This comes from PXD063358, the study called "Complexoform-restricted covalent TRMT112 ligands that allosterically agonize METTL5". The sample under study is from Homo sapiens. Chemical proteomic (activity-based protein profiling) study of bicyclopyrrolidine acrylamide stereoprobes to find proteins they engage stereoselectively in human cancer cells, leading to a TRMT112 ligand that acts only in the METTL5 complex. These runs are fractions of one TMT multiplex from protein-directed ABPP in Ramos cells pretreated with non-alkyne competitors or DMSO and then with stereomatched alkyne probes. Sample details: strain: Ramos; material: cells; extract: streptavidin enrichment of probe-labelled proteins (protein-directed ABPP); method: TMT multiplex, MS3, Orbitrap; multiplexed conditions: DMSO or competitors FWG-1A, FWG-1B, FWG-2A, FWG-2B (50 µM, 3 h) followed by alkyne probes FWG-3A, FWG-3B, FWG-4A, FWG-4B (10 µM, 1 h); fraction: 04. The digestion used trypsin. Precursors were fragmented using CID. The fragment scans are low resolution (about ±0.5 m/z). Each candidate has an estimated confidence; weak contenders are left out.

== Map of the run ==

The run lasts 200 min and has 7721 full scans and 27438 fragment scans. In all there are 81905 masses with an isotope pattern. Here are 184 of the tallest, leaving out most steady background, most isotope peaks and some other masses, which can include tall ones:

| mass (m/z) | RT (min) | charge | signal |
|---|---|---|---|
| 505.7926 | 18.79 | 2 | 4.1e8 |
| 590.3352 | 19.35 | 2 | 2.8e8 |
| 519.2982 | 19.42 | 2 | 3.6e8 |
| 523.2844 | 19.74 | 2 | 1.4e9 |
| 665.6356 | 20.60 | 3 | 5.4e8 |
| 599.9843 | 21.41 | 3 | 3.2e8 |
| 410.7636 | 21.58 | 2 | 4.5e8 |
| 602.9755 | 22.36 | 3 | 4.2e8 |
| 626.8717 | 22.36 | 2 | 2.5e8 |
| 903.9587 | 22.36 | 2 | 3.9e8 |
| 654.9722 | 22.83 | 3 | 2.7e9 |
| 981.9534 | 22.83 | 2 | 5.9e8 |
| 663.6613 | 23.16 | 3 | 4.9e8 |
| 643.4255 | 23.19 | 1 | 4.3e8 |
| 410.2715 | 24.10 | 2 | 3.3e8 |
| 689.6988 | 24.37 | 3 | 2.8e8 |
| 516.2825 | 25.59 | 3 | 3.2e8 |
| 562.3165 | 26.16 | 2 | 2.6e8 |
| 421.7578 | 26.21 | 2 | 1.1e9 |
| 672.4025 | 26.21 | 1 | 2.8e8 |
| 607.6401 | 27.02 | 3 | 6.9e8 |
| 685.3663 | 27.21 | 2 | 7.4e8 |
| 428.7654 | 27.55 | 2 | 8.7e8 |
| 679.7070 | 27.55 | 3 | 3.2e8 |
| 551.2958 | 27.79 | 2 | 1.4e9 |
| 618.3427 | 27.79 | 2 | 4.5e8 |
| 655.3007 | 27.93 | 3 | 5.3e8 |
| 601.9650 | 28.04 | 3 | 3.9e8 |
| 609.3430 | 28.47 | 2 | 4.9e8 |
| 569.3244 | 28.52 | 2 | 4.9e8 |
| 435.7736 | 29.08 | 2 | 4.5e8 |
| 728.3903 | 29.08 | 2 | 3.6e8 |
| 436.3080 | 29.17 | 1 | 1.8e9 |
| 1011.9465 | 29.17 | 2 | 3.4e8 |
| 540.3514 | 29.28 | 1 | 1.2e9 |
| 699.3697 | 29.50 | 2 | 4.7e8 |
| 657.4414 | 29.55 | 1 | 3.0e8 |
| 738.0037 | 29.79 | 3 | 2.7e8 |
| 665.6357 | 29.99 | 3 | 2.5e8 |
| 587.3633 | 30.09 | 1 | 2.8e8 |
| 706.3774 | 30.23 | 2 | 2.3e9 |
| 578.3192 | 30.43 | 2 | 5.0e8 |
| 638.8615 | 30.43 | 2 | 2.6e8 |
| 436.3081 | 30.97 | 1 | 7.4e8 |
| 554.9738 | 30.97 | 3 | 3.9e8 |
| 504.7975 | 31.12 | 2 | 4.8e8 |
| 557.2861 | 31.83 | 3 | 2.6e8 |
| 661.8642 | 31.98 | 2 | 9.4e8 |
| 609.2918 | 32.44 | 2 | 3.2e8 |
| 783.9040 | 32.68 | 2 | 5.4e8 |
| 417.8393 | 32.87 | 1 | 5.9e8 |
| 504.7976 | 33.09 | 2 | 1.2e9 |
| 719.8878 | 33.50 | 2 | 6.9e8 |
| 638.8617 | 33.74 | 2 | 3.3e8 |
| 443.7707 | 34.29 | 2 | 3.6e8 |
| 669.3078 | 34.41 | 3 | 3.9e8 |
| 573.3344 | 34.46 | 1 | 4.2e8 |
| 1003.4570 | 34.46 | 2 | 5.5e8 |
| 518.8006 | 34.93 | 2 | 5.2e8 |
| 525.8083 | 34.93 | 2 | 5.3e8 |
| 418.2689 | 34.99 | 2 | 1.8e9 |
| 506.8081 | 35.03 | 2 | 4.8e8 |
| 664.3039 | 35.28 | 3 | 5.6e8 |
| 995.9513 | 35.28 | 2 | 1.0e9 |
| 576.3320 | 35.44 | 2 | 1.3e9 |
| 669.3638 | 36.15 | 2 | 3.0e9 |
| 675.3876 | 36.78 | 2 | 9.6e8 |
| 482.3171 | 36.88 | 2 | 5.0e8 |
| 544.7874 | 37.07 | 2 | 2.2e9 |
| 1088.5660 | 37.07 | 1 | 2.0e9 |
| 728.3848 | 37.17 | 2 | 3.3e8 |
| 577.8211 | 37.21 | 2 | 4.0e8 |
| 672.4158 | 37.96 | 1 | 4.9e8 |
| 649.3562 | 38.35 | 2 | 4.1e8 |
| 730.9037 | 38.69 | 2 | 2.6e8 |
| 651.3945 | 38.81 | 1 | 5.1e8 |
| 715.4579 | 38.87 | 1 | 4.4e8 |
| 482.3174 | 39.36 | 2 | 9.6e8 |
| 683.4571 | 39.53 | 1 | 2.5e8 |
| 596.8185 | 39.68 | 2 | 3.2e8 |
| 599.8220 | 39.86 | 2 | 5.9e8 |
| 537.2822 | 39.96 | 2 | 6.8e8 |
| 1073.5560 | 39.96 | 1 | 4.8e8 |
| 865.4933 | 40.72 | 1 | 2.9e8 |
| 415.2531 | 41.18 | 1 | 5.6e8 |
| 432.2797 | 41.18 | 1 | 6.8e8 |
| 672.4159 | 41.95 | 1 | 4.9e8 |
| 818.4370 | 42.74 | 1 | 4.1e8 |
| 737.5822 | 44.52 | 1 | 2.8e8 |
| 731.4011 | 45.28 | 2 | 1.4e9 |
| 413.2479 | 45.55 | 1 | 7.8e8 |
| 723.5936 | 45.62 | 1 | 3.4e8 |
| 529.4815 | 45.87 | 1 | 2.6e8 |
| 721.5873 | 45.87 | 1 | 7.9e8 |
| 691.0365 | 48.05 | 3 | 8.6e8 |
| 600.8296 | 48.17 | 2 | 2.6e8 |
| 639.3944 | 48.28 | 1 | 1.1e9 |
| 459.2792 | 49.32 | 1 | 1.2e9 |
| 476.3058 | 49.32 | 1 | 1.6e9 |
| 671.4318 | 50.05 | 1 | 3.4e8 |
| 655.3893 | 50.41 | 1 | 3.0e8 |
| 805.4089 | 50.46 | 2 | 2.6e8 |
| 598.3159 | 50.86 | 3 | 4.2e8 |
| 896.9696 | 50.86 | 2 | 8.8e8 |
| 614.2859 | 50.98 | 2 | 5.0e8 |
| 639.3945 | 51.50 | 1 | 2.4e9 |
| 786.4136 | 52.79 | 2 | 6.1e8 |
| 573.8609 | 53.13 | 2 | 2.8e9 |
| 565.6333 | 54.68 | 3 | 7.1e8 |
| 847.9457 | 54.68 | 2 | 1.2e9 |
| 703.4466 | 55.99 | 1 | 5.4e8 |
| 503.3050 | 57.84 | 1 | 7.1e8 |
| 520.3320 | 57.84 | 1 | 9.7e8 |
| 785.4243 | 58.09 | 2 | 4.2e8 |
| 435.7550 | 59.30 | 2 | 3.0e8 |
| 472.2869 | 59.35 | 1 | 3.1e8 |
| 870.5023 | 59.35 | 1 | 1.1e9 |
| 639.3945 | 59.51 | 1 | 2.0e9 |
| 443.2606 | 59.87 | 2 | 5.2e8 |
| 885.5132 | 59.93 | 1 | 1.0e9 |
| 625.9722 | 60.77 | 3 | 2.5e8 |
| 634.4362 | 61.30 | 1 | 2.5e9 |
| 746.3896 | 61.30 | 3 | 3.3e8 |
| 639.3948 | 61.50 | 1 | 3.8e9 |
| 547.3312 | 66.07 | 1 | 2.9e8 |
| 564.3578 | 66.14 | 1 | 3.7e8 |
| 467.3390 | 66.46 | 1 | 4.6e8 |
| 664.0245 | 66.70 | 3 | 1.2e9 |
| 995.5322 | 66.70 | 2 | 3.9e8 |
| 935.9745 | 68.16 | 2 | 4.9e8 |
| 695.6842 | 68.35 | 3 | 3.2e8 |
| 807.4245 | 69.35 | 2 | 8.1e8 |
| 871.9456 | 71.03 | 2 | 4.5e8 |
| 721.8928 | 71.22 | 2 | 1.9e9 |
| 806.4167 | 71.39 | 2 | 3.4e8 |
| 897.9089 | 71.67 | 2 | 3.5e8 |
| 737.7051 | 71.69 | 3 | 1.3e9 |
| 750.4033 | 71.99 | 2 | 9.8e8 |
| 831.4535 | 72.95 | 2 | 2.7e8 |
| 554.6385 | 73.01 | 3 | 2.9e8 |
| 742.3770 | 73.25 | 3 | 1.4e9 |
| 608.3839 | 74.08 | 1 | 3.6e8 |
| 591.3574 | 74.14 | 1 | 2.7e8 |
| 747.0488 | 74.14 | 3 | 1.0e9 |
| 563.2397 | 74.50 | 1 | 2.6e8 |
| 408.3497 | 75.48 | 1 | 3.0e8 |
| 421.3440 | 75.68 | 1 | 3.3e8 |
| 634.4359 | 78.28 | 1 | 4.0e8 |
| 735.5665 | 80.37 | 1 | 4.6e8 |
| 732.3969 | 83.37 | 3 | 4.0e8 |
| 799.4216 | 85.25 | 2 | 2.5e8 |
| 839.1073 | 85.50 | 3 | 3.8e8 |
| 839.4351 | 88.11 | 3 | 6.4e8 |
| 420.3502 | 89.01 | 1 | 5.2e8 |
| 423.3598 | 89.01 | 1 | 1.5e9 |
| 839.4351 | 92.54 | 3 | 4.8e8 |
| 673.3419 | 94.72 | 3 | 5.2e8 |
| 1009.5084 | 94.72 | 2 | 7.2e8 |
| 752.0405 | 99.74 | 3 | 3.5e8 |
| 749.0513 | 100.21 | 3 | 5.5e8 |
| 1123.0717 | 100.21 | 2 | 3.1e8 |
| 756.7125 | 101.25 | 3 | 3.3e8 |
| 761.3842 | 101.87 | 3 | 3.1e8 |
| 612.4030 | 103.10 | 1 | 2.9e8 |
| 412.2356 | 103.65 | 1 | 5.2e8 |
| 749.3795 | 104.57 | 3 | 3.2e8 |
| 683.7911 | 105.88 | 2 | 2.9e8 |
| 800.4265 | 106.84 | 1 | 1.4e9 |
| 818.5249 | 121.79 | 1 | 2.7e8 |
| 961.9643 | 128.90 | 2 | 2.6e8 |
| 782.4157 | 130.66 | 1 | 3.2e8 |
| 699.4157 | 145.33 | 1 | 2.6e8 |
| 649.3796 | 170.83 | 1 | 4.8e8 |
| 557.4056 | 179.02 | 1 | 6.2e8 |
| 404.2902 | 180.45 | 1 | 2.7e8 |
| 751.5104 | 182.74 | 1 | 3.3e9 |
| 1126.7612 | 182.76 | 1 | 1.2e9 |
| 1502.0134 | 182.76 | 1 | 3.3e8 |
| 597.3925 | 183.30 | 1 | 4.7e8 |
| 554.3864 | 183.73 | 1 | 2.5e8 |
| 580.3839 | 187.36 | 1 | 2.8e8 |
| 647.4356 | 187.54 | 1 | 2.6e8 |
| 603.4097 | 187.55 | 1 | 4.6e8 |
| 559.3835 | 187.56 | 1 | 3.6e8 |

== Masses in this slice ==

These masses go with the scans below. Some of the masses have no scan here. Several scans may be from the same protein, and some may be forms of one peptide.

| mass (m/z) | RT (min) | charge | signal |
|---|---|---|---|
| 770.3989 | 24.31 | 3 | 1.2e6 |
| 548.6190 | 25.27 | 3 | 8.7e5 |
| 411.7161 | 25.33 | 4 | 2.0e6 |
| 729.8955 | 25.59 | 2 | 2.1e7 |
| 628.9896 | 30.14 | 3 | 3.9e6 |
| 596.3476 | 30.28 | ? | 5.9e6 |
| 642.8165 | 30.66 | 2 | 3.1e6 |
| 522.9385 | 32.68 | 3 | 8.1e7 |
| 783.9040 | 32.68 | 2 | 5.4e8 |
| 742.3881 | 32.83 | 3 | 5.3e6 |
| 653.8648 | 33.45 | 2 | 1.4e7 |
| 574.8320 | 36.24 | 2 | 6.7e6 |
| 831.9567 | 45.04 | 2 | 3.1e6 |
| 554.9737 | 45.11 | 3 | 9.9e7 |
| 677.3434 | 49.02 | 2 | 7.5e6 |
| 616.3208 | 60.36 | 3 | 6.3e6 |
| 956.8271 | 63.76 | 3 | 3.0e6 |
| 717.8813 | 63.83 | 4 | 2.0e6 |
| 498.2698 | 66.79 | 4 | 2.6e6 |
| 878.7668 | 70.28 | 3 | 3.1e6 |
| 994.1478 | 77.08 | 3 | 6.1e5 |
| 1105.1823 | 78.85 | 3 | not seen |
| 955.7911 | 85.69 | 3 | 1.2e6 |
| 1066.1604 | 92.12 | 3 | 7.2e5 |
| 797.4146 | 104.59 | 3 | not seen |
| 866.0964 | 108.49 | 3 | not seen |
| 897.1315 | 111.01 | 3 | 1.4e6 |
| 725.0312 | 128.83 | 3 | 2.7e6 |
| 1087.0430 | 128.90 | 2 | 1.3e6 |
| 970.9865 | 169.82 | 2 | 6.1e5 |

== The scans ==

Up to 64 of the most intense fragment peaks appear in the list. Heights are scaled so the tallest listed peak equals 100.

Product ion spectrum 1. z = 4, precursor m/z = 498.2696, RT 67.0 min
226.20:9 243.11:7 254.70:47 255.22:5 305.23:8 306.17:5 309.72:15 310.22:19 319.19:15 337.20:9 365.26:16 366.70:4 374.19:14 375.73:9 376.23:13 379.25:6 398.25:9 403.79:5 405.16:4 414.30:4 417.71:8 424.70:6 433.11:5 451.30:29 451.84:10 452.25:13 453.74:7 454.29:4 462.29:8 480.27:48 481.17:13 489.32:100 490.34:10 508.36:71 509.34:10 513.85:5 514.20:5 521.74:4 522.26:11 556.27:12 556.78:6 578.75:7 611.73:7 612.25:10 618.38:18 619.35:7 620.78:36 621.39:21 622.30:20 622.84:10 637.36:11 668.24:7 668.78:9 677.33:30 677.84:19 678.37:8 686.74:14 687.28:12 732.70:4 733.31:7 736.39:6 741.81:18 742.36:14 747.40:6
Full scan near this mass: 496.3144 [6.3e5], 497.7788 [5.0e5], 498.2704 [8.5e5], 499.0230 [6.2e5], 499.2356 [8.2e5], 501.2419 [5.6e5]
Sequence: (tmtpro)-ALEESNYELEGK(tmtpro)
Posterior probability: 99%
Alternatives: nothing close
Ion assignments: 226.20 is y1^2, 254.70 is y2^2, 319.19 is y3^2, 375.73 is y4^2, 376.23 is b1, 451.30 is y1, 489.32 is b2, 508.36 is y2, 509.34 is y2 M+1, 522.26 is y6^2, 556.27 is b7^2, 578.75 is y7^2, 618.38 is b3, 620.78 is b8^2, 637.36 is y3, 677.33 is b9^2, 686.74 is y9^2, 741.81 is b10^2, 747.40 is b4

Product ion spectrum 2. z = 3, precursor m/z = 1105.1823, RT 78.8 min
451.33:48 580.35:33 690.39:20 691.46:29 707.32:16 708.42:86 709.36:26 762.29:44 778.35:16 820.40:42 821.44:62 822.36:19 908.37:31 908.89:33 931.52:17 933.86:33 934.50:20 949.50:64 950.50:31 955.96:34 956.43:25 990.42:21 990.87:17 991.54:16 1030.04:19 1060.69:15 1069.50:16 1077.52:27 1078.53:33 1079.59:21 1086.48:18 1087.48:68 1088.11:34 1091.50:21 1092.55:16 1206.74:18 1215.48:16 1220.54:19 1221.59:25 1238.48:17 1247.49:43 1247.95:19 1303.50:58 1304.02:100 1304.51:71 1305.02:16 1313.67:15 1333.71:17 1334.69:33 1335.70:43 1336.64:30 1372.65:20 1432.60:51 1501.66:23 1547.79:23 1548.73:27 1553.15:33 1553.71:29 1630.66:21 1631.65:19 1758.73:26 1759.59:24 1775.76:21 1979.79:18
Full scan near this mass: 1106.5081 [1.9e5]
Sequence: (tmtpro)-C(cam)LELEEM(ox)M(ox)EEQGYEEQQIQEK(tmtpro)
Posterior probability: 99%
Alternatives: nothing close
Ion assignments: 451.33 is y1, 580.35 is y2, 690.39 is y3-H2O or b3-NH3, 691.46 is y3-NH3, 707.32 is b3, 708.42 is y3, 709.36 is y3 M+1, 778.35 is y10^2, 820.40 is b4, 821.44 is y4, 822.36 is y4 M+1, 908.89 is b12^2, 931.52 is b5-H2O or y5-H2O, 949.50 is b5 or y5, 990.42 is b13^2, 1077.52 is y6, 1078.53 is b6, 1079.59 is b6 M+1, 1206.74 is y7, 1247.95 is y17^2, 1303.50 is b18^2, 1304.51 is y18^2, 1335.70 is y8, 1336.64 is y8 M+1, 1372.65 is b8, 1432.60 is b20^2, 1501.66 is b9, 1630.66 is b10, 1631.65 is b10 M+1, 1758.73 is b11, 1759.59 is b11 M+1

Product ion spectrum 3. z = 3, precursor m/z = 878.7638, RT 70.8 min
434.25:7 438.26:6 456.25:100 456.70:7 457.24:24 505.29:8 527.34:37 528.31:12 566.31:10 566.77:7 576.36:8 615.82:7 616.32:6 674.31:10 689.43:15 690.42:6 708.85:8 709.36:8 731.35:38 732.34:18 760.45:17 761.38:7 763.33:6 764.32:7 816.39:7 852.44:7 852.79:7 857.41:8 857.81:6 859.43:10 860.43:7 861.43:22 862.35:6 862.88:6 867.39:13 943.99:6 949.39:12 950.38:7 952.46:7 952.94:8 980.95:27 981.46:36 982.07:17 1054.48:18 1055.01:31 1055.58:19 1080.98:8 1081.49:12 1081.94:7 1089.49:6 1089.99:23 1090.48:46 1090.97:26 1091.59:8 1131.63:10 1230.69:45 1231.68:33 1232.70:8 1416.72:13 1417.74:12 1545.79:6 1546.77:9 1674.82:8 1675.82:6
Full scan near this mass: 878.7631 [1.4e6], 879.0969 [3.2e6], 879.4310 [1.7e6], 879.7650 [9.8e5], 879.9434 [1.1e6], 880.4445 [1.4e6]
Sequence: (tmtpro)-EAALANQEVWEETQGM(ox)APPSR
Posterior probability: 99%
Alternatives: nothing close
Ion assignments: 434.25 is b1, 438.26 is y4-H2O, 456.25 is y4, 505.29 is b2, 527.34 is y5, 528.31 is y5 M+1, 566.31 is b8^2, 576.36 is b3, 674.31 is y6, 689.43 is b4, 690.42 is b4 M+1, 708.85 is b10^2, 731.35 is y7, 732.34 is y7 M+1, 760.45 is b5, 761.38 is b5 M+1, 764.32 is b11-H2O^2, 857.41 is b6-NH3, 859.43 is y8, 860.43 is y8 M+1, 952.46 is b14^2, 981.46 is b15^2, 1054.48 is b16^2, 1080.98 is b17-H2O^2, 1089.49 is y10, 1090.48 is b17^2, 1131.63 is b8, 1230.69 is b9 or b20^2, 1416.72 is b10, 1417.74 is b10 M+1, 1545.79 is b11, 1674.82 is b12, 1675.82 is b12 M+1

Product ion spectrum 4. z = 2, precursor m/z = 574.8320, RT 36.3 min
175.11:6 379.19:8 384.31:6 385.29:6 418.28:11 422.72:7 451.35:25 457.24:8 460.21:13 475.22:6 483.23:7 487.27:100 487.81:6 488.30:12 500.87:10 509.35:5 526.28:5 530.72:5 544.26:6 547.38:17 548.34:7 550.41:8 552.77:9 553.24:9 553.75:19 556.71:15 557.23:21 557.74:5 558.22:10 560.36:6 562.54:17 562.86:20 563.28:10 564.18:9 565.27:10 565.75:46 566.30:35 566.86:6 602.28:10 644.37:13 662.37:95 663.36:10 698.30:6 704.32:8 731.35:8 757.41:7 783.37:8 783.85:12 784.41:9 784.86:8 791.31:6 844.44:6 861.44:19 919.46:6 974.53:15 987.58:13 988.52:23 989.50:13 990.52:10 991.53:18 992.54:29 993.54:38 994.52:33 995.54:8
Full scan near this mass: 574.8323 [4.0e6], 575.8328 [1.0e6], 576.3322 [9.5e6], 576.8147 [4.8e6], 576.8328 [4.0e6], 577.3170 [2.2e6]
Sequence: (tmtpro)-LEDAQLR
Posterior probability: 95%
Alternatives: nothing close
Ion assignments: 175.11 is y1, 418.28 is b1, 487.27 is y4, 547.38 is b2, 548.34 is b2 M+1, 565.75 is precursor-H2O^2, 602.28 is y5, 644.37 is b3-H2O, 662.37 is b3, 663.36 is b3 M+1, 731.35 is y6, 844.44 is b5-NH3, 861.44 is b5, 974.53 is b6

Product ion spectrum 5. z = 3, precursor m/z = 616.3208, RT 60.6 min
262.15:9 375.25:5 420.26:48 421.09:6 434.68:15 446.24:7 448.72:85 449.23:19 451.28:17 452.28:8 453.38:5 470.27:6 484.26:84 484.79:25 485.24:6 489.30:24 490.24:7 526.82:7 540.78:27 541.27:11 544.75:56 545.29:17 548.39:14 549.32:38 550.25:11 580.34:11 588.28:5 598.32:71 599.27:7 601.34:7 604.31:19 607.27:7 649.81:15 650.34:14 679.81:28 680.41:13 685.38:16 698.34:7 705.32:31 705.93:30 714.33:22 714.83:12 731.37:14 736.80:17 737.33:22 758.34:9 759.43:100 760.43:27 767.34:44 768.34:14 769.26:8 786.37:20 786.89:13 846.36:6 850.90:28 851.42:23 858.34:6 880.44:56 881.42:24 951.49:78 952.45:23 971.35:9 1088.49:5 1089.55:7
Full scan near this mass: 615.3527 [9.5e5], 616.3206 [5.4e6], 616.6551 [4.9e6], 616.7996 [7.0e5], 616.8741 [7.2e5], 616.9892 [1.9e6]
Sequence: (tmtpro)-DEPINC(cam)ESFK(tmtpro)
Posterior probability: 99%
Alternatives: nothing close
Ion assignments: 420.26 is b1, 421.09 is b1 M+1, 451.28 is y1, 544.75 is y6^2, 549.32 is b2, 550.25 is b2 M+1, 580.34 is y2-H2O, 598.32 is y2, 599.27 is y2 M+1, 601.34 is y7^2, 649.81 is y8^2, 685.38 is y3, 714.33 is y9^2, 759.43 is b4, 760.43 is b4 M+1, 1088.49 is y6

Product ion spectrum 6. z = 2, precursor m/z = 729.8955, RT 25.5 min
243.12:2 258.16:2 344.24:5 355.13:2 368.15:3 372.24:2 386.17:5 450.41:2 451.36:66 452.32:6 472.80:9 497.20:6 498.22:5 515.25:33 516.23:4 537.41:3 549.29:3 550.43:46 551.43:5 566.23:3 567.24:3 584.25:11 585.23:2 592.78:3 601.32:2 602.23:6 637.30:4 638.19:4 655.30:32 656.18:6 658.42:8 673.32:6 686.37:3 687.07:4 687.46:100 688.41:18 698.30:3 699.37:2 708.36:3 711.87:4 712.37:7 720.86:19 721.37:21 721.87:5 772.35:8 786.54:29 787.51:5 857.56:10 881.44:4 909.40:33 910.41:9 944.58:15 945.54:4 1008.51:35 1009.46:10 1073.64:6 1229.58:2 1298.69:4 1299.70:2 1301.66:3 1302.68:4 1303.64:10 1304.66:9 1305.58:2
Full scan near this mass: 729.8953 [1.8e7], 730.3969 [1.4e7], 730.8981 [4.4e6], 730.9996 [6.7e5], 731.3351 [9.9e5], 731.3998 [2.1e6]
Sequence: (ac)-TNQESAVHVK(tmtpro)
Posterior probability: 99%
Alternatives: nothing close
Ion assignments: 258.16 is b2, 368.15 is b3-H2O, 386.17 is b3, 451.36 is y1, 452.32 is y1 M+1, 472.80 is y6^2, 497.20 is b4-H2O, 515.25 is b4, 516.23 is b4 M+1, 537.41 is y7^2, 550.43 is y2, 551.43 is y2 M+1, 584.25 is b5-H2O, 601.32 is y8^2, 602.23 is b5, 655.30 is b6-H2O, 658.42 is y9^2, 673.32 is b6, 687.46 is y3, 688.41 is y3 M+1, 720.86 is precursor-H2O^2, 772.35 is b7, 786.54 is y4, 787.51 is y4 M+1, 857.56 is y5, 881.44 is a8, 909.40 is b8, 910.41 is b8 M+1, 944.58 is y6, 945.54 is y6 M+1, 1008.51 is b9, 1009.46 is b9 M+1, 1073.64 is y7, 1298.69 is y9-NH3, 1299.70 is y9-NH3 M+1

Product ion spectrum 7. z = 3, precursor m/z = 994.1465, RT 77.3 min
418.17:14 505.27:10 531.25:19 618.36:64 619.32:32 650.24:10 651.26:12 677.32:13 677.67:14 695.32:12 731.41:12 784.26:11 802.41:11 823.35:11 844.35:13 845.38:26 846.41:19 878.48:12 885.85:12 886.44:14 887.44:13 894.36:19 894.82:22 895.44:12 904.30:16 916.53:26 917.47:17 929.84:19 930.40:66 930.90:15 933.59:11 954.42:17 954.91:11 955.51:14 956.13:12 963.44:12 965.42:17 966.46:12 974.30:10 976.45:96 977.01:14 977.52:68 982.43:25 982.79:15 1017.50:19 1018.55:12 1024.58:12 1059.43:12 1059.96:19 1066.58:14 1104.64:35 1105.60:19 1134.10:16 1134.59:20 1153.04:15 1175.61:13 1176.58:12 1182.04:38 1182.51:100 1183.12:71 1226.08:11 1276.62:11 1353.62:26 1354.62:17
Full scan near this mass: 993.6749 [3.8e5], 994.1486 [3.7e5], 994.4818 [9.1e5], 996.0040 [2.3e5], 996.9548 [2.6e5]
Sequence: (tmtpro)-AEPDYETSGVYSTTASTANLSLQDR
Posterior probability: 99%
Alternatives: nothing close
Ion assignments: 418.17 is y3, 505.27 is b2, 531.25 is y4, 618.36 is y5, 619.32 is y5 M+1, 731.41 is y6, 802.41 is b12^2, 845.38 is y7, 894.36 is b14-H2O^2, 916.53 is y8, 917.47 is y8 M+1, 982.43 is b16^2, 1017.50 is y9, 1018.55 is y9 M+1, 1059.43 is b18-H2O^2, 1104.64 is y10, 1105.60 is y10 M+1, 1175.61 is y11, 1176.58 is y11 M+1, 1182.51 is b20^2, 1226.08 is b21^2, 1276.62 is y12, 1353.62 is b10, 1354.62 is b10 M+1

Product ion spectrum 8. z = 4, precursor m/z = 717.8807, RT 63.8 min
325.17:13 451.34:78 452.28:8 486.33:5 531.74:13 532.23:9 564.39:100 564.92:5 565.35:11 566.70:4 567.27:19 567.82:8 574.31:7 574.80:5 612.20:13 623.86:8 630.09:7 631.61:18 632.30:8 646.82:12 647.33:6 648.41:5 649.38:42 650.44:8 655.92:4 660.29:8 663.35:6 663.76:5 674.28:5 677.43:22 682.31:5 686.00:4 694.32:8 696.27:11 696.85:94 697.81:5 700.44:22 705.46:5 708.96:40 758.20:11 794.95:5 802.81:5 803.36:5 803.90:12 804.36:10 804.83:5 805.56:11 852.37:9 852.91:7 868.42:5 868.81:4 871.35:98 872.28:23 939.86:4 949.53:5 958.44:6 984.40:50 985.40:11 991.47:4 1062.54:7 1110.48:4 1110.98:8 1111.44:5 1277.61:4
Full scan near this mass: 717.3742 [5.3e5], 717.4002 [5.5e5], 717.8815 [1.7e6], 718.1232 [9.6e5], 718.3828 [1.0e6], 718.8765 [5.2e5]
Sequence: (tmtpro)-NTSSPEAAAEGDSTVEGLQAPTK(tmtpro)
Posterior probability: 90%
Alternatives: nothing close
Ion assignments: 325.17 is y3^2, 451.34 is y1, 452.28 is y1 M+1, 531.74 is b8^2, 567.27 is b9^2, 574.31 is y8^2, 623.86 is y9^2, 632.30 is y3-NH3 or b10^2, 649.38 is y3, 650.44 is y3 M+1, 660.29 is b11^2, 677.43 is b4-NH3, 694.32 is b4, 708.96 is b12-H2O^2 or y11-H2O^2, 803.90 is y13^2, 852.37 is b15-H2O^2, 868.42 is y14^2, 991.47 is b7, 1062.54 is b8

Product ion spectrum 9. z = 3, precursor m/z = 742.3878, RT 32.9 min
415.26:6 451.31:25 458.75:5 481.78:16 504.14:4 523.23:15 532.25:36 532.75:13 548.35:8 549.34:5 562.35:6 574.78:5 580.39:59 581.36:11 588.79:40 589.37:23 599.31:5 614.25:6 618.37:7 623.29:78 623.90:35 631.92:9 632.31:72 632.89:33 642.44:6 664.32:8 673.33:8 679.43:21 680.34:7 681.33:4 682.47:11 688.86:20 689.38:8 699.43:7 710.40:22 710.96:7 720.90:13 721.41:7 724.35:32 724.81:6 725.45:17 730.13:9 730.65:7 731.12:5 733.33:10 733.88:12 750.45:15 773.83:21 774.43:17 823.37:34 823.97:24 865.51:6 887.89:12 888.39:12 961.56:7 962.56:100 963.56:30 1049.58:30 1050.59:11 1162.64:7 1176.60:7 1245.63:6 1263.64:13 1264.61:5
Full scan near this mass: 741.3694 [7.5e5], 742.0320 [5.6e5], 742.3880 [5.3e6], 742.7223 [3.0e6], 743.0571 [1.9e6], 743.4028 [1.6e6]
Sequence: (tmtpro)-SSGHSSSELSPDAVEK(tmtpro)
Posterior probability: 99%
Alternatives: nothing close
Ion assignments: 451.31 is y1, 481.78 is y6^2, 523.23 is b8-H2O^2, 532.25 is b8^2, 562.35 is y2-H2O, 580.39 is y2, 581.36 is y2 M+1, 588.79 is b9^2, 623.29 is b10-H2O^2, 632.31 is b10^2, 673.33 is b4, 679.43 is y3, 680.34 is y3 M+1, 733.88 is y11^2, 750.45 is y4, 773.83 is b13^2, 823.37 is b14^2, 865.51 is y5, 887.89 is b15^2, 962.56 is y6, 963.56 is y6 M+1, 1049.58 is y7, 1050.59 is y7 M+1, 1162.64 is y8, 1176.60 is b9, 1245.63 is b10-H2O, 1263.64 is b10, 1264.61 is b10 M+1

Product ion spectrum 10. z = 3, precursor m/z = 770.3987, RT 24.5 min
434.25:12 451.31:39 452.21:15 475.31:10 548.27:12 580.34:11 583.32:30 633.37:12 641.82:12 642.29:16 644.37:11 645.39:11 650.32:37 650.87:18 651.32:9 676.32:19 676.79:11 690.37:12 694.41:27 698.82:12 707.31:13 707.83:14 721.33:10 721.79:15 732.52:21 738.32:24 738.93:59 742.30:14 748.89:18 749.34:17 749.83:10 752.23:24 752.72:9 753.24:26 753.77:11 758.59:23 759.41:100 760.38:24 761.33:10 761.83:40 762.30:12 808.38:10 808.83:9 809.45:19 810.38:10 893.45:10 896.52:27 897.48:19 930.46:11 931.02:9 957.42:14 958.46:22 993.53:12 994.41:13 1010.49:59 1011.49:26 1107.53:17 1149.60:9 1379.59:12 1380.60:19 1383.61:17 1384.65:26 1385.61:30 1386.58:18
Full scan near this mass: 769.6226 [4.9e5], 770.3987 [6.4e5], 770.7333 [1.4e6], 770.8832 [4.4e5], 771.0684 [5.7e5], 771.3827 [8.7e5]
Sequence: NPK(tmtpro)DPESNINSDNEK(tmtpro)
Posterior probability: 99%
Alternatives: nothing close
Ion assignments: 434.25 is y1-NH3, 451.31 is y1, 452.21 is y1 M+1, 580.34 is y2, 644.37 is b3, 650.32 is b9^2, 694.41 is y3, 707.83 is b10^2, 759.41 is b4, 760.38 is b4 M+1, 808.38 is b12^2, 809.45 is y4, 810.38 is y4 M+1, 896.52 is y5, 897.48 is y5 M+1, 993.53 is y6-NH3, 1010.49 is y6, 1011.49 is y6 M+1

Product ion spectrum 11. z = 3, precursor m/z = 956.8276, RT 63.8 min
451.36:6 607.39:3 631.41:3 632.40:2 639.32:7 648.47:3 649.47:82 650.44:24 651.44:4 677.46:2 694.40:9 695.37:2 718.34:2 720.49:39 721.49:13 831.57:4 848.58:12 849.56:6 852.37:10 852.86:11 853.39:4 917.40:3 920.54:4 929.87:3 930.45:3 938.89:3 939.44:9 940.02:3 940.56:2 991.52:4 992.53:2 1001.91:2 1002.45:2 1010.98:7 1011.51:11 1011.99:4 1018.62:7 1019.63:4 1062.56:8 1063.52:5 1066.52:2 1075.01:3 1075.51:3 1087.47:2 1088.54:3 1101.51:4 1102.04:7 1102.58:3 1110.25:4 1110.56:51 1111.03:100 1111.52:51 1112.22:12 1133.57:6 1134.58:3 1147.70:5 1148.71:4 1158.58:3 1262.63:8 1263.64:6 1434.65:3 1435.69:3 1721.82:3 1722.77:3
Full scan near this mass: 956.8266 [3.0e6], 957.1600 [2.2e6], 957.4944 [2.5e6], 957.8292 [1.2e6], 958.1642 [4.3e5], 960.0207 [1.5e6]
The same neutral mass as scan 8, at another charge and at about the same time. Shared peaks include that scan's b4, b7, b8, y1 and y3.
Sequence: (tmtpro)-NTSSPEAAAEGDSTVEGLQAPTK(tmtpro)
Posterior probability: 99%
Alternatives: nothing close
Ion assignments: 451.36 is y1, 607.39 is b3, 631.41 is y3-H2O, 649.47 is y3, 650.44 is y3 M+1, 677.46 is b4-NH3, 694.40 is b4, 695.37 is b4 M+1, 720.49 is y4, 721.49 is y4 M+1, 831.57 is y5-NH3, 848.58 is y5, 849.56 is y5 M+1, 852.37 is b15-H2O^2, 920.54 is b6, 939.44 is y16^2, 991.52 is b7, 992.53 is b7 M+1, 1010.98 is b18^2, 1018.62 is y7, 1019.63 is y7 M+1, 1062.56 is b8, 1063.52 is b8 M+1, 1075.01 is b19^2, 1101.51 is b20-H2O^2, 1111.03 is b20^2, 1133.57 is b9, 1134.58 is b9 M+1, 1147.70 is y8, 1148.71 is y8 M+1, 1262.63 is b10, 1263.64 is b10 M+1, 1434.65 is b12, 1435.69 is b12 M+1, 1721.82 is b15, 1722.77 is b15 M+1

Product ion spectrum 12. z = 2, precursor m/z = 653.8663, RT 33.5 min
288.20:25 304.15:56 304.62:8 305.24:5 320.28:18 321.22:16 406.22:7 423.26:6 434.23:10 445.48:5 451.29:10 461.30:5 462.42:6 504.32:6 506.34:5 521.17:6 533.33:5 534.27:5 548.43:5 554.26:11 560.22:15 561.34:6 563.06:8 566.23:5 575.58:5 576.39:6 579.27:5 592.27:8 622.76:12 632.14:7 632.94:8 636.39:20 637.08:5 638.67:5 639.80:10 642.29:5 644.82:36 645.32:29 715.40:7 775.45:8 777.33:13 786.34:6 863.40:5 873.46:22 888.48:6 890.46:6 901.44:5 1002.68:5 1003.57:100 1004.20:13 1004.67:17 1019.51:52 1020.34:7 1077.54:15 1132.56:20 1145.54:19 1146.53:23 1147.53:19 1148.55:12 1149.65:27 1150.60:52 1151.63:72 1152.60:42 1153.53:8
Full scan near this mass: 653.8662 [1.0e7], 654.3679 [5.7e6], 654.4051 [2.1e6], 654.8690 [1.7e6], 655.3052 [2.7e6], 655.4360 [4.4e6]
Sequence: (tmtpro)-ESAGQLEIR
Posterior probability: 99%
Alternatives: nothing close
Ion assignments: 288.20 is y2, 406.22 is a1, 434.23 is b1, 521.17 is b2, 592.27 is b3, 644.82 is precursor-H2O^2, 715.40 is y6, 777.33 is b5, 786.34 is y7, 873.46 is y8, 890.46 is b6, 1019.51 is b7, 1020.34 is b7 M+1, 1132.56 is b8

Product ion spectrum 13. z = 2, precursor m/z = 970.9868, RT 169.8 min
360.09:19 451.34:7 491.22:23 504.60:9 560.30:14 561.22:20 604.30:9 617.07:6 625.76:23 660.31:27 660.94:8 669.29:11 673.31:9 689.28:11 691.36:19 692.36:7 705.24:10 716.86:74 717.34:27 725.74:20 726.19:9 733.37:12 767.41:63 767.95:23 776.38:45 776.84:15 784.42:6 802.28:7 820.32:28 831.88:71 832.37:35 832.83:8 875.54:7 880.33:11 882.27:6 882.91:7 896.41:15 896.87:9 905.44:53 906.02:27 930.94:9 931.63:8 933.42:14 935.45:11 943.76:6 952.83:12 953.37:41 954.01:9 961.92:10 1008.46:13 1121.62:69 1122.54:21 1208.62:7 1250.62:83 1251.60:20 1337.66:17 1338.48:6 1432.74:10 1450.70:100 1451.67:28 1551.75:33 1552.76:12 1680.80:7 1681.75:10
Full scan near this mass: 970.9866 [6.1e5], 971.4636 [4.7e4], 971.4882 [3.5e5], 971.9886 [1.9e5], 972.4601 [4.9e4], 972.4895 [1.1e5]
Sequence: (tmtpro)-ADLEM(ox)QIESLTEEL
Posterior probability: 99%
Alternatives: nothing close
Ion assignments: 491.22 is y4 or b2, 604.30 is y5 or b3, 673.31 is y6-H2O, 691.36 is y6, 692.36 is y6 M+1, 733.37 is b4, 802.28 is y7-H2O, 820.32 is y7, 880.33 is b5, 933.42 is y8, 961.92 is precursor-H2O^2, 1008.46 is b6, 1121.62 is b7, 1122.54 is b7 M+1, 1208.62 is y10, 1250.62 is b8, 1251.60 is b8 M+1, 1337.66 is b9 or y11, 1432.74 is b10-H2O, 1450.70 is y12, 1451.67 is y12 M+1, 1551.75 is b11, 1552.76 is b11 M+1, 1680.80 is b12

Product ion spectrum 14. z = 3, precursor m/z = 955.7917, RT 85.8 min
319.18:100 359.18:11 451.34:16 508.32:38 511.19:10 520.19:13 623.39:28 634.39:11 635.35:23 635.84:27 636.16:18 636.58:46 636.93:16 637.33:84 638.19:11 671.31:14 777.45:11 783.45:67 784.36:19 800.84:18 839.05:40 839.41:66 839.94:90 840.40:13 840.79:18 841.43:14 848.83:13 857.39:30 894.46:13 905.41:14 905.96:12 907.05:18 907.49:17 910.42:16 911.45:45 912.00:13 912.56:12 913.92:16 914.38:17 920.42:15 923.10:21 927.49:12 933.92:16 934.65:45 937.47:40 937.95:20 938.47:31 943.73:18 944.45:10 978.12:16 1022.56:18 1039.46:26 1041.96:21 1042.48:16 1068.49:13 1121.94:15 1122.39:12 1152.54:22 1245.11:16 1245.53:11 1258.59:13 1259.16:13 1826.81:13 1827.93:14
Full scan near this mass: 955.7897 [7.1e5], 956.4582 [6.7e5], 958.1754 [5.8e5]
Sequence: NASNPLAHYDTTADEILQQC(cam)DGK(tmtpro)
Posterior probability: 90%
Alternatives: nothing close
Ion assignments: 359.18 is a4, 451.34 is y1, 508.32 is y2, 520.19 is y6^2, 623.39 is y3, 634.39 is b12-H2O^2, 783.45 is y4, 784.36 is y4 M+1, 800.84 is b15^2, 841.43 is y12^2, 848.83 is b16-NH3^2 or b16-H2O^2, 857.39 is b16^2, 894.46 is y5-NH3 or y21^3, 905.41 is b17-NH3^2 or b17-H2O^2, 911.45 is y5, 914.38 is b17^2, 978.12 is b18^2, 1039.46 is y6, 1041.96 is b19^2, 1121.94 is b20^2, 1152.54 is y7, 1826.81 is b17, 1827.93 is b17 M+1

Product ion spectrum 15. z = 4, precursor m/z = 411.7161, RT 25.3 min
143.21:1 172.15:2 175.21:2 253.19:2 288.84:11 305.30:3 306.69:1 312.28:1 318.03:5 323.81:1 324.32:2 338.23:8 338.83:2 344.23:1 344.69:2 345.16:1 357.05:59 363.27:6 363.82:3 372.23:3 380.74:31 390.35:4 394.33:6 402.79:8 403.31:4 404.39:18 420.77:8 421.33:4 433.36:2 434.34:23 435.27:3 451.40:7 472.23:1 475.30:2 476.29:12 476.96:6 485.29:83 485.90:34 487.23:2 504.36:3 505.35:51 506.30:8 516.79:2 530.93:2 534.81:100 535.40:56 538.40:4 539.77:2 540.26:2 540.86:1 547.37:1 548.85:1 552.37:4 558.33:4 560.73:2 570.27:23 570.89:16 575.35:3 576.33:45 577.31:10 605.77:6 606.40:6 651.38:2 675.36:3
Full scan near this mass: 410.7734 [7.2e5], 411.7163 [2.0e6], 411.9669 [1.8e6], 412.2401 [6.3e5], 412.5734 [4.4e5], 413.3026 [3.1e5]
Sequence: (tmtpro)-EAAVEDLHHYR
Posterior probability: 99%
Alternatives: nothing close
Ion assignments: 175.21 is y1, 288.84 is b3^2, 338.23 is y2, 357.05 is y8^3, 363.27 is y5^2, 380.74 is y9^3, 402.79 is b5^2, 404.39 is y10^3, 420.77 is y6^2, 434.34 is b1, 435.27 is b1 M+1, 476.29 is y7-H2O^2, 485.29 is y7^2, 505.35 is b2, 506.30 is b2 M+1, 534.81 is y8^2, 558.33 is b3-H2O, 570.27 is y9^2, 576.33 is b3, 577.31 is b3 M+1, 605.77 is y10^2, 675.36 is b4

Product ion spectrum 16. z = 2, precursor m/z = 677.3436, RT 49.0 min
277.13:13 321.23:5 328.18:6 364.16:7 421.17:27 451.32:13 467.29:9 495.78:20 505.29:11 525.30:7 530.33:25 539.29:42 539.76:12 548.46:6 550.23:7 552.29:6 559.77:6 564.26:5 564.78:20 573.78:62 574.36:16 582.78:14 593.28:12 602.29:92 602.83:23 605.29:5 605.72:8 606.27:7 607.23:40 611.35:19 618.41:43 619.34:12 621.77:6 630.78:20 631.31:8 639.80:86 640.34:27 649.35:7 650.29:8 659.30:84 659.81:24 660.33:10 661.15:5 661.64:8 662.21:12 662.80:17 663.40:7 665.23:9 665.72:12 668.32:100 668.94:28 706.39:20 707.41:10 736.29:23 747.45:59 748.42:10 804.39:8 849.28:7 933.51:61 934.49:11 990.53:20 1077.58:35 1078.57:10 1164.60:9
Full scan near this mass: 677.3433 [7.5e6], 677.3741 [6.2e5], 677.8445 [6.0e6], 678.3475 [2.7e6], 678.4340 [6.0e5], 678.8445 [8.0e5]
Sequence: (tmtpro)-SLLEGEGSSGGG
Posterior probability: 99%
Alternatives: nothing close
Ion assignments: 277.13 is y4, 364.16 is y5, 421.17 is y6, 505.29 is b2, 550.23 is y7, 607.23 is y8, 618.41 is b3, 619.34 is b3 M+1, 668.32 is precursor-H2O^2, 736.29 is y9, 747.45 is b4, 748.42 is b4 M+1, 804.39 is b5, 849.28 is y10, 933.51 is b6, 934.49 is b6 M+1, 990.53 is b7, 1077.58 is b8, 1078.57 is b8 M+1, 1164.60 is b9

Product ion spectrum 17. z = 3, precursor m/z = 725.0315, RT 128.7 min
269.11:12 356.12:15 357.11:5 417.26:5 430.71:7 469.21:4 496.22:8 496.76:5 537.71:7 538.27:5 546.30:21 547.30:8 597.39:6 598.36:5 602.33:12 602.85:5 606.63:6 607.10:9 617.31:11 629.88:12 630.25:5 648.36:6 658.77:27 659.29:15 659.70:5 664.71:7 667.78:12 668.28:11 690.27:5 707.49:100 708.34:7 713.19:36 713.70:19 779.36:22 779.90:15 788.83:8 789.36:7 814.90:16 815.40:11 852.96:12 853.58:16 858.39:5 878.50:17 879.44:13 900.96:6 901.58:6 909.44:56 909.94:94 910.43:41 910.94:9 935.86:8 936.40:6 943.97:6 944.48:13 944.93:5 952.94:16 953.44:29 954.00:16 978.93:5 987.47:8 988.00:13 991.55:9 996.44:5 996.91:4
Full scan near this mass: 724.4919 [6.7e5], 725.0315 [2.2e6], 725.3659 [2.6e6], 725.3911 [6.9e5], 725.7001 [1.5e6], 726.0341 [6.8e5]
Sequence: (tmtpro)-ELTTEIDNNIEQISSY
Posterior probability: 90%
Alternatives: nothing close
Ion assignments: 269.11 is y2, 356.12 is y3, 357.11 is y3 M+1, 469.21 is y4, 597.39 is y5, 648.36 is b3, 667.78 is b9^2, 779.90 is b11-H2O^2, 852.96 is b12^2, 878.50 is b5, 909.94 is b13^2, 952.94 is b14^2, 953.44 is y8, 987.47 is b15-H2O^2, 991.55 is b6

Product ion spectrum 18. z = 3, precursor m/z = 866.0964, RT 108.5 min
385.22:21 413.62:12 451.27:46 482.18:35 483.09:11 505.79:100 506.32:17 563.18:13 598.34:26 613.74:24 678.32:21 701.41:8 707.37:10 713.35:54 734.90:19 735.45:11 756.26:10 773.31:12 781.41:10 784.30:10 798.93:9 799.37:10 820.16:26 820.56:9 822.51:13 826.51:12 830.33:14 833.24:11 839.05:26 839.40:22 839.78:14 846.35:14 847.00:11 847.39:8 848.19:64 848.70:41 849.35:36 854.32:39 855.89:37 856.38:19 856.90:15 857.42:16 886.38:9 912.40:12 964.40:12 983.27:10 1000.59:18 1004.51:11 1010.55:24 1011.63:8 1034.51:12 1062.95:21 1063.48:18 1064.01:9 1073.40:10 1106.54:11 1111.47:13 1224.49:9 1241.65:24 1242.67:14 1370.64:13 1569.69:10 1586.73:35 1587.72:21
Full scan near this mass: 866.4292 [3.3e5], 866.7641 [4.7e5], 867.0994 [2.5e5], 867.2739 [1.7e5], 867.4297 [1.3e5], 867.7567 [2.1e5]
Sequence: EDLNGPFLNQLETDPSLDM(ox)K(tmtpro)
Posterior probability: 99%
Alternatives: nothing close
Ion assignments: 451.27 is y1, 505.79 is y6^2, 598.34 is y2, 678.32 is y9^2, 713.35 is y3, 734.90 is y10^2, 773.31 is b7, 799.37 is y11^2, 826.51 is y4, 847.00 is y12-H2O^2, 855.89 is y12^2, 886.38 is b8 or b16^2, 912.40 is y13^2, 1010.55 is y6, 1011.63 is y6 M+1, 1034.51 is y15^2, 1062.95 is y16^2, 1073.40 is b19^2, 1241.65 is b11, 1242.67 is b11 M+1, 1370.64 is b12, 1586.73 is b14, 1587.72 is b14 M+1

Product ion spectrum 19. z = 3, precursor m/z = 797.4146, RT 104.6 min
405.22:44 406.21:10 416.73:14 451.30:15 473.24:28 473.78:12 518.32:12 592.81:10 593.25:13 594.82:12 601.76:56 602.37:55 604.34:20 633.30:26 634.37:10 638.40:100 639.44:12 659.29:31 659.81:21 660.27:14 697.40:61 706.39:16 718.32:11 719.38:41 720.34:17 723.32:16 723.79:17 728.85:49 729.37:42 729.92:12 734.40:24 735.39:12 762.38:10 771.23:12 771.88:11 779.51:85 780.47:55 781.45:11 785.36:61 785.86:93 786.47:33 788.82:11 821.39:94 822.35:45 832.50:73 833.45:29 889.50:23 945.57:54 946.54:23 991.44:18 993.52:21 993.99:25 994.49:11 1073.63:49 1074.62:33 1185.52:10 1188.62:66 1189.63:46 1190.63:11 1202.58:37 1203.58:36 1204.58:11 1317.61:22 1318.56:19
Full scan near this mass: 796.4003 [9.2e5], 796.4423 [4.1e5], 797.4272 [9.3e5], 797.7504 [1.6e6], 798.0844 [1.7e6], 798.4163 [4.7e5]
Sequence: (tmtpro)-EAVDLLQDPNGLSTDITER
Posterior probability: 99%
Alternatives: nothing close
Ion assignments: 405.22 is y3, 406.21 is y3 M+1, 518.32 is y4, 592.81 is y11-H2O^2, 601.76 is y11^2, 604.34 is b3, 633.30 is y5, 634.37 is y5 M+1, 659.29 is y12^2, 719.38 is b4, 720.34 is b4 M+1, 723.79 is y13^2, 728.85 is b11^2, 734.40 is y6, 735.39 is y6 M+1, 785.86 is b12^2, 821.39 is y7, 822.35 is y7 M+1, 832.50 is b5, 833.45 is b5 M+1, 945.57 is b6, 946.54 is b6 M+1, 991.44 is y9, 993.99 is b16^2, 1073.63 is b7, 1074.62 is b7 M+1, 1188.62 is b8, 1189.63 is b8 M+1, 1202.58 is y11, 1317.61 is y12, 1318.56 is y12 M+1

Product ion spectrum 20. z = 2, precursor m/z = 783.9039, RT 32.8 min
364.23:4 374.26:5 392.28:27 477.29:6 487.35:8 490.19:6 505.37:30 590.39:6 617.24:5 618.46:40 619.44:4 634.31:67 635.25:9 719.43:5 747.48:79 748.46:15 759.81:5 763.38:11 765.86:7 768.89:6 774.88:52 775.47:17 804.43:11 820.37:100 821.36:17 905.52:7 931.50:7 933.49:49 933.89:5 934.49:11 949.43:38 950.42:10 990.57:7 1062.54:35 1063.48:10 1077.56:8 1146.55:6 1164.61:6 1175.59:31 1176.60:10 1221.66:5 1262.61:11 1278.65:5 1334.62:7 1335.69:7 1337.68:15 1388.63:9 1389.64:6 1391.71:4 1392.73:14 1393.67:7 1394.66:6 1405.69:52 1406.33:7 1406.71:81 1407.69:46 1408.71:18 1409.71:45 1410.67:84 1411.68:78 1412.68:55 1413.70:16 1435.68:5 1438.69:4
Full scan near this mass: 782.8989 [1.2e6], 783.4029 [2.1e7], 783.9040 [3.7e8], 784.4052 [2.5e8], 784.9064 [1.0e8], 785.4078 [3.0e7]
Compared with scan 16, this peptide measures about 213.12 Da heavier. Recurring here: scan 16's b2, b3, b4, b5, b6, b7, b8 and b9. Moved by the same mass: that scan's y4 to 490.19 (y6 here), y6 to 634.31 (y8 here), y7 to 763.38 (y9 here), y8 to 820.37 (y10 here), y9 to 949.43 (y11 here).
Sequence: (tmtpro)-SLLEGEGSSGGGGR
Posterior probability: 99%
Alternatives: nothing close
Ion assignments: 364.23 is a1, 392.28 is b1, 477.29 is a2, 487.35 is b2-H2O, 490.19 is y6, 505.37 is b2, 590.39 is a3, 617.24 is y8-NH3, 618.46 is b3, 619.44 is b3 M+1, 634.31 is y8, 635.25 is y8 M+1, 719.43 is a4, 747.48 is b4, 748.46 is b4 M+1, 763.38 is y9, 774.88 is precursor-H2O^2, 804.43 is b5, 820.37 is y10, 821.36 is y10 M+1, 905.52 is a6, 931.50 is y11-H2O, 933.49 is b6, 949.43 is y11, 950.42 is y11 M+1, 990.57 is b7, 1062.54 is y12, 1063.48 is y12 M+1, 1077.56 is b8, 1146.55 is b9-H2O, 1164.61 is b9, 1175.59 is y13, 1176.60 is y13 M+1, 1221.66 is b10, 1278.65 is b11, 1335.69 is b12, 1392.73 is b13, 1393.67 is b13 M+1

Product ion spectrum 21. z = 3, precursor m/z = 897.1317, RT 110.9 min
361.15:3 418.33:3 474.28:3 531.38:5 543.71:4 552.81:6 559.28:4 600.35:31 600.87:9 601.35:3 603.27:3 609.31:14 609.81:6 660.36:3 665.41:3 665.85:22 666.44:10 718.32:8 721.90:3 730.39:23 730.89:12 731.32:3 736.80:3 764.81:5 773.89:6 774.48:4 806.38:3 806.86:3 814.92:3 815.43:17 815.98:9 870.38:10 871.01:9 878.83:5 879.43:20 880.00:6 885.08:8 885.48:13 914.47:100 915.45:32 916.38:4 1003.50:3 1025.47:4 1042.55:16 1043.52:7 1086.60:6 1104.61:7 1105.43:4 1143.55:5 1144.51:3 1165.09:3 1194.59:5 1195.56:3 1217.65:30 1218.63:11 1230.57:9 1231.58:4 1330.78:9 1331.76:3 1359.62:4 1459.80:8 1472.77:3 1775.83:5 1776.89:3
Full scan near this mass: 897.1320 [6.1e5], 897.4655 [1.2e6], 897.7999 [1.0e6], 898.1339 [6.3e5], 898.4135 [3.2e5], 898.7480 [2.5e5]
Sequence: (tmtpro)-LIENNDTILESTQPVDELEGR
Posterior probability: 99%
Alternatives: nothing close
Ion assignments: 361.15 is y3, 418.33 is b1, 474.28 is y4, 531.38 is b2, 600.35 is b8-H2O^2, 603.27 is y5, 609.31 is b8^2, 660.36 is b3, 665.85 is b9^2, 718.32 is y6, 730.39 is b10^2, 736.80 is y13^2, 773.89 is b11^2, 774.48 is b4, 815.43 is b12-H2O^2, 879.43 is b13-H2O^2, 914.47 is y8, 915.45 is y8 M+1, 1003.50 is b6, 1025.47 is y9-NH3, 1042.55 is y9, 1043.52 is y9 M+1, 1086.60 is b7-H2O, 1104.61 is b7, 1105.43 is b7 M+1, 1143.55 is y10, 1144.51 is y10 M+1, 1165.09 is b18^2, 1217.65 is b8, 1218.63 is b8 M+1, 1230.57 is y11, 1231.58 is y11 M+1, 1330.78 is b9, 1331.76 is b9 M+1, 1359.62 is y12, 1459.80 is b10, 1472.77 is y13, 1775.83 is b13, 1776.89 is b13 M+1

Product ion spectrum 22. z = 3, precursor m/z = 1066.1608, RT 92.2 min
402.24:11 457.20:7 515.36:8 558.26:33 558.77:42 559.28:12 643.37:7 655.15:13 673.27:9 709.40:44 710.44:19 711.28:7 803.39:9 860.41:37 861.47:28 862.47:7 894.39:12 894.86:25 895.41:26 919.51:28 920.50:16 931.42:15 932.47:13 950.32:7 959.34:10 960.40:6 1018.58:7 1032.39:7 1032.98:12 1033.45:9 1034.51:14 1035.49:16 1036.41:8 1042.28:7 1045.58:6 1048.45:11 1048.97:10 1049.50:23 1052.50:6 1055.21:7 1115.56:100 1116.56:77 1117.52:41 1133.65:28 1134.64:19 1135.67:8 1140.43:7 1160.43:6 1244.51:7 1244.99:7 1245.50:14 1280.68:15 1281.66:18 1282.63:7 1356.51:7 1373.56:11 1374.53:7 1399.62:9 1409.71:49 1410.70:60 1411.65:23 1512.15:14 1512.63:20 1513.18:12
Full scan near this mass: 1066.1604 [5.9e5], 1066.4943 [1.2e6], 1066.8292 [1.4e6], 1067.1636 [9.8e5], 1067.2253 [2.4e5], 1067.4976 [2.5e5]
Sequence: (tmtpro)-EFQPLDVM(ox)EPEDDSEPSAGC(cam)QLQVR
Posterior probability: 99%
Alternatives: nothing close
Ion assignments: 402.24 is y3, 515.36 is y4, 558.77 is y10^2, 643.37 is y5, 709.40 is b3, 710.44 is b3 M+1, 803.39 is y6, 860.41 is y7, 894.86 is y16^2, 919.51 is b5, 920.50 is b5 M+1, 931.42 is y8, 959.34 is y17^2, 1018.58 is y9, 1034.51 is b6, 1115.56 is y10, 1116.56 is y10 M+1, 1133.65 is b7 or b17^2, 1280.68 is b8, 1409.71 is b9, 1512.15 is b24^2

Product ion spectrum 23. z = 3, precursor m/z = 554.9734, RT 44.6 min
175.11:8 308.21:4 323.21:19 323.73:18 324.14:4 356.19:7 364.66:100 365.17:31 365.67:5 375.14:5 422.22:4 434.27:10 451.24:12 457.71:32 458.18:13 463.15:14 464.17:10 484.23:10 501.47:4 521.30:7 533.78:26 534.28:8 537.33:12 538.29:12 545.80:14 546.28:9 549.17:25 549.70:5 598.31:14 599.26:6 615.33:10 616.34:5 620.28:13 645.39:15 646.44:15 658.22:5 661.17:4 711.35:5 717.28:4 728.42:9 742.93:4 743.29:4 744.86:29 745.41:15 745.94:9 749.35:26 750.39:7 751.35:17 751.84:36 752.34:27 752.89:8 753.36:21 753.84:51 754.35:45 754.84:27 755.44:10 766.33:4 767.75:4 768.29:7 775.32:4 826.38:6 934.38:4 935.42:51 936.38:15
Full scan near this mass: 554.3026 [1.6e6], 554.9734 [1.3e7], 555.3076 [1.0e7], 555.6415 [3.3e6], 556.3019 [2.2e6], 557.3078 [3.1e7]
Sequence: (tmtpro)-Q(deam)SVEADINGLRR
Posterior probability: 98%
Alternatives: nothing close
Ion assignments: 175.11 is y1, 308.21 is y5^2, 364.66 is y6^2, 422.22 is y7^2, 434.27 is b1, 457.71 is y8^2, 484.23 is y4-NH3, 501.47 is y4, 521.30 is b2, 549.17 is precursor-H2O^3, 598.31 is y5-NH3, 599.26 is y5-NH3 M+1, 615.33 is y5, 616.34 is y5 M+1, 620.28 is b3, 728.42 is y6, 744.86 is b11^2, 749.35 is b4, 750.39 is b4 M+1, 935.42 is b6, 936.38 is b6 M+1

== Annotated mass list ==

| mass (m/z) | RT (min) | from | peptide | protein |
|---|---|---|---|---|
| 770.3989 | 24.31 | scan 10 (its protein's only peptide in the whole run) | NPK(tmtpro)DPESNINSDNEK(tmtpro) | DHX36 (rests on one peptide) |
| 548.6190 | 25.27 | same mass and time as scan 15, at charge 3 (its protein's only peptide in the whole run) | (tmtpro)-EAAVEDLHHYR | PISD (rests on one peptide) |
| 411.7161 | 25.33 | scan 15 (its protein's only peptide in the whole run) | (tmtpro)-EAAVEDLHHYR | PISD (rests on one peptide) |
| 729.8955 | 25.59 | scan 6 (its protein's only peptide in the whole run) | (ac)-TNQESAVHVK(tmtpro) | NT5C3A (rests on one peptide) |
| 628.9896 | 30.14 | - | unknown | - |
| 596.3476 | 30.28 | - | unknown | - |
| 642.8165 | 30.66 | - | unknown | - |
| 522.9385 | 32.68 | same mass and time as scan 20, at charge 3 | (tmtpro)-SLLEGEGSSGGGGR | KRT10 (or a close relative), a contaminant |
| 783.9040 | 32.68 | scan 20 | (tmtpro)-SLLEGEGSSGGGGR | KRT10 (or a close relative), a contaminant |
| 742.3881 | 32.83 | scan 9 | (tmtpro)-SSGHSSSELSPDAVEK(tmtpro) | SRRM2 |
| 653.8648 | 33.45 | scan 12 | (tmtpro)-ESAGQLEIR | ALG13 |
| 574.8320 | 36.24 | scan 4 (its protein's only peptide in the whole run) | (tmtpro)-LEDAQLR | WWC3 (rests on one peptide) |
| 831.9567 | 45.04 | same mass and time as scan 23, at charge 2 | (tmtpro)-Q(deam)SVEADINGLRR | KRT10 (or a close relative), a contaminant |
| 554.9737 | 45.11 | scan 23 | (tmtpro)-Q(deam)SVEADINGLRR | KRT10 (or a close relative), a contaminant |
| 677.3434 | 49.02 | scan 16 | (tmtpro)-SLLEGEGSSGGG | KRT10 (or a close relative), a contaminant |
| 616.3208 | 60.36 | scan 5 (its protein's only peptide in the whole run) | (tmtpro)-DEPINC(cam)ESFK(tmtpro) | PTPRZ1 (rests on one peptide) |
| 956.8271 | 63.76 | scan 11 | (tmtpro)-NTSSPEAAAEGDSTVEGLQAPTK(tmtpro) | WDFY4 |
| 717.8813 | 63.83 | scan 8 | (tmtpro)-NTSSPEAAAEGDSTVEGLQAPTK(tmtpro) | WDFY4 |
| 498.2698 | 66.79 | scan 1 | (tmtpro)-ALEESNYELEGK(tmtpro) | KRT10 (or a close relative), a contaminant |
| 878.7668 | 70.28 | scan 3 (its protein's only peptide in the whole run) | (tmtpro)-EAALANQEVWEETQGM(ox)APPSR | HAUS8 (rests on one peptide) |
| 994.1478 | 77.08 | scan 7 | (tmtpro)-AEPDYETSGVYSTTASTANLSLQDR | ALG13 |
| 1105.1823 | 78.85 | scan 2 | (tmtpro)-C(cam)LELEEM(ox)M(ox)EEQGYEEQQIQEK(tmtpro) | SRRM2 |
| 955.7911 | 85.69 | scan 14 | NASNPLAHYDTTADEILQQC(cam)DGK(tmtpro) | CBS |
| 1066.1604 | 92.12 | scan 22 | (tmtpro)-EFQPLDVM(ox)EPEDDSEPSAGC(cam)QLQVR | WDFY4 |
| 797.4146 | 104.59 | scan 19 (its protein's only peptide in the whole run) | (tmtpro)-EAVDLLQDPNGLSTDITER | LRCH1 (rests on one peptide) |
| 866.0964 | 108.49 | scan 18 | EDLNGPFLNQLETDPSLDM(ox)K(tmtpro) | SRRM2 |
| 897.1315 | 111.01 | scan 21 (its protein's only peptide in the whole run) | (tmtpro)-LIENNDTILESTQPVDELEGR | FAM111A (rests on one peptide) |
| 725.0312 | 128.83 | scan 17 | (tmtpro)-ELTTEIDNNIEQISSY | KRT10 (or a close relative), a contaminant |
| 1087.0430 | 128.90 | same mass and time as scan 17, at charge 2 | (tmtpro)-ELTTEIDNNIEQISSY | KRT10 (or a close relative), a contaminant |
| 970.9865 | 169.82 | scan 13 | (tmtpro)-ADLEM(ox)QIESLTEEL | KRT10 (or a close relative), a contaminant |

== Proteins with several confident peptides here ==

- Scans 1, 13, 16, 17, 20 and 23: 6 peptides of Keratin, type I cytoskeletal 10 (KRT10, P13645), a common contaminant. These scans cover residues 166-177, 246-257, 267-280, 346-361 and 451-464 of its 584 residues. 1 of the peptides could also come from a close relative.
- Scans 2, 9 and 18: 3 peptides of Serine/arginine repetitive matrix protein 2 (SRRM2, Q9UQ35). These scans cover residues 70-90, 1353-1372 and 1378-1393 of its 2752 residues.
- Scans 7 and 12: 2 peptides of UDP-N-acetylglucosamine transferase subunit ALG13 (ALG13, Q9NP73). These scans cover residues 296-304 and 800-824 of its 1137 residues.
- Scans 8, 11 and 22: 2 peptides of WD repeat- and FYVE domain-containing protein 4 (WDFY4, Q6ZS81). These scans cover residues 1128-1152 and 1844-1866 of its 3184 residues.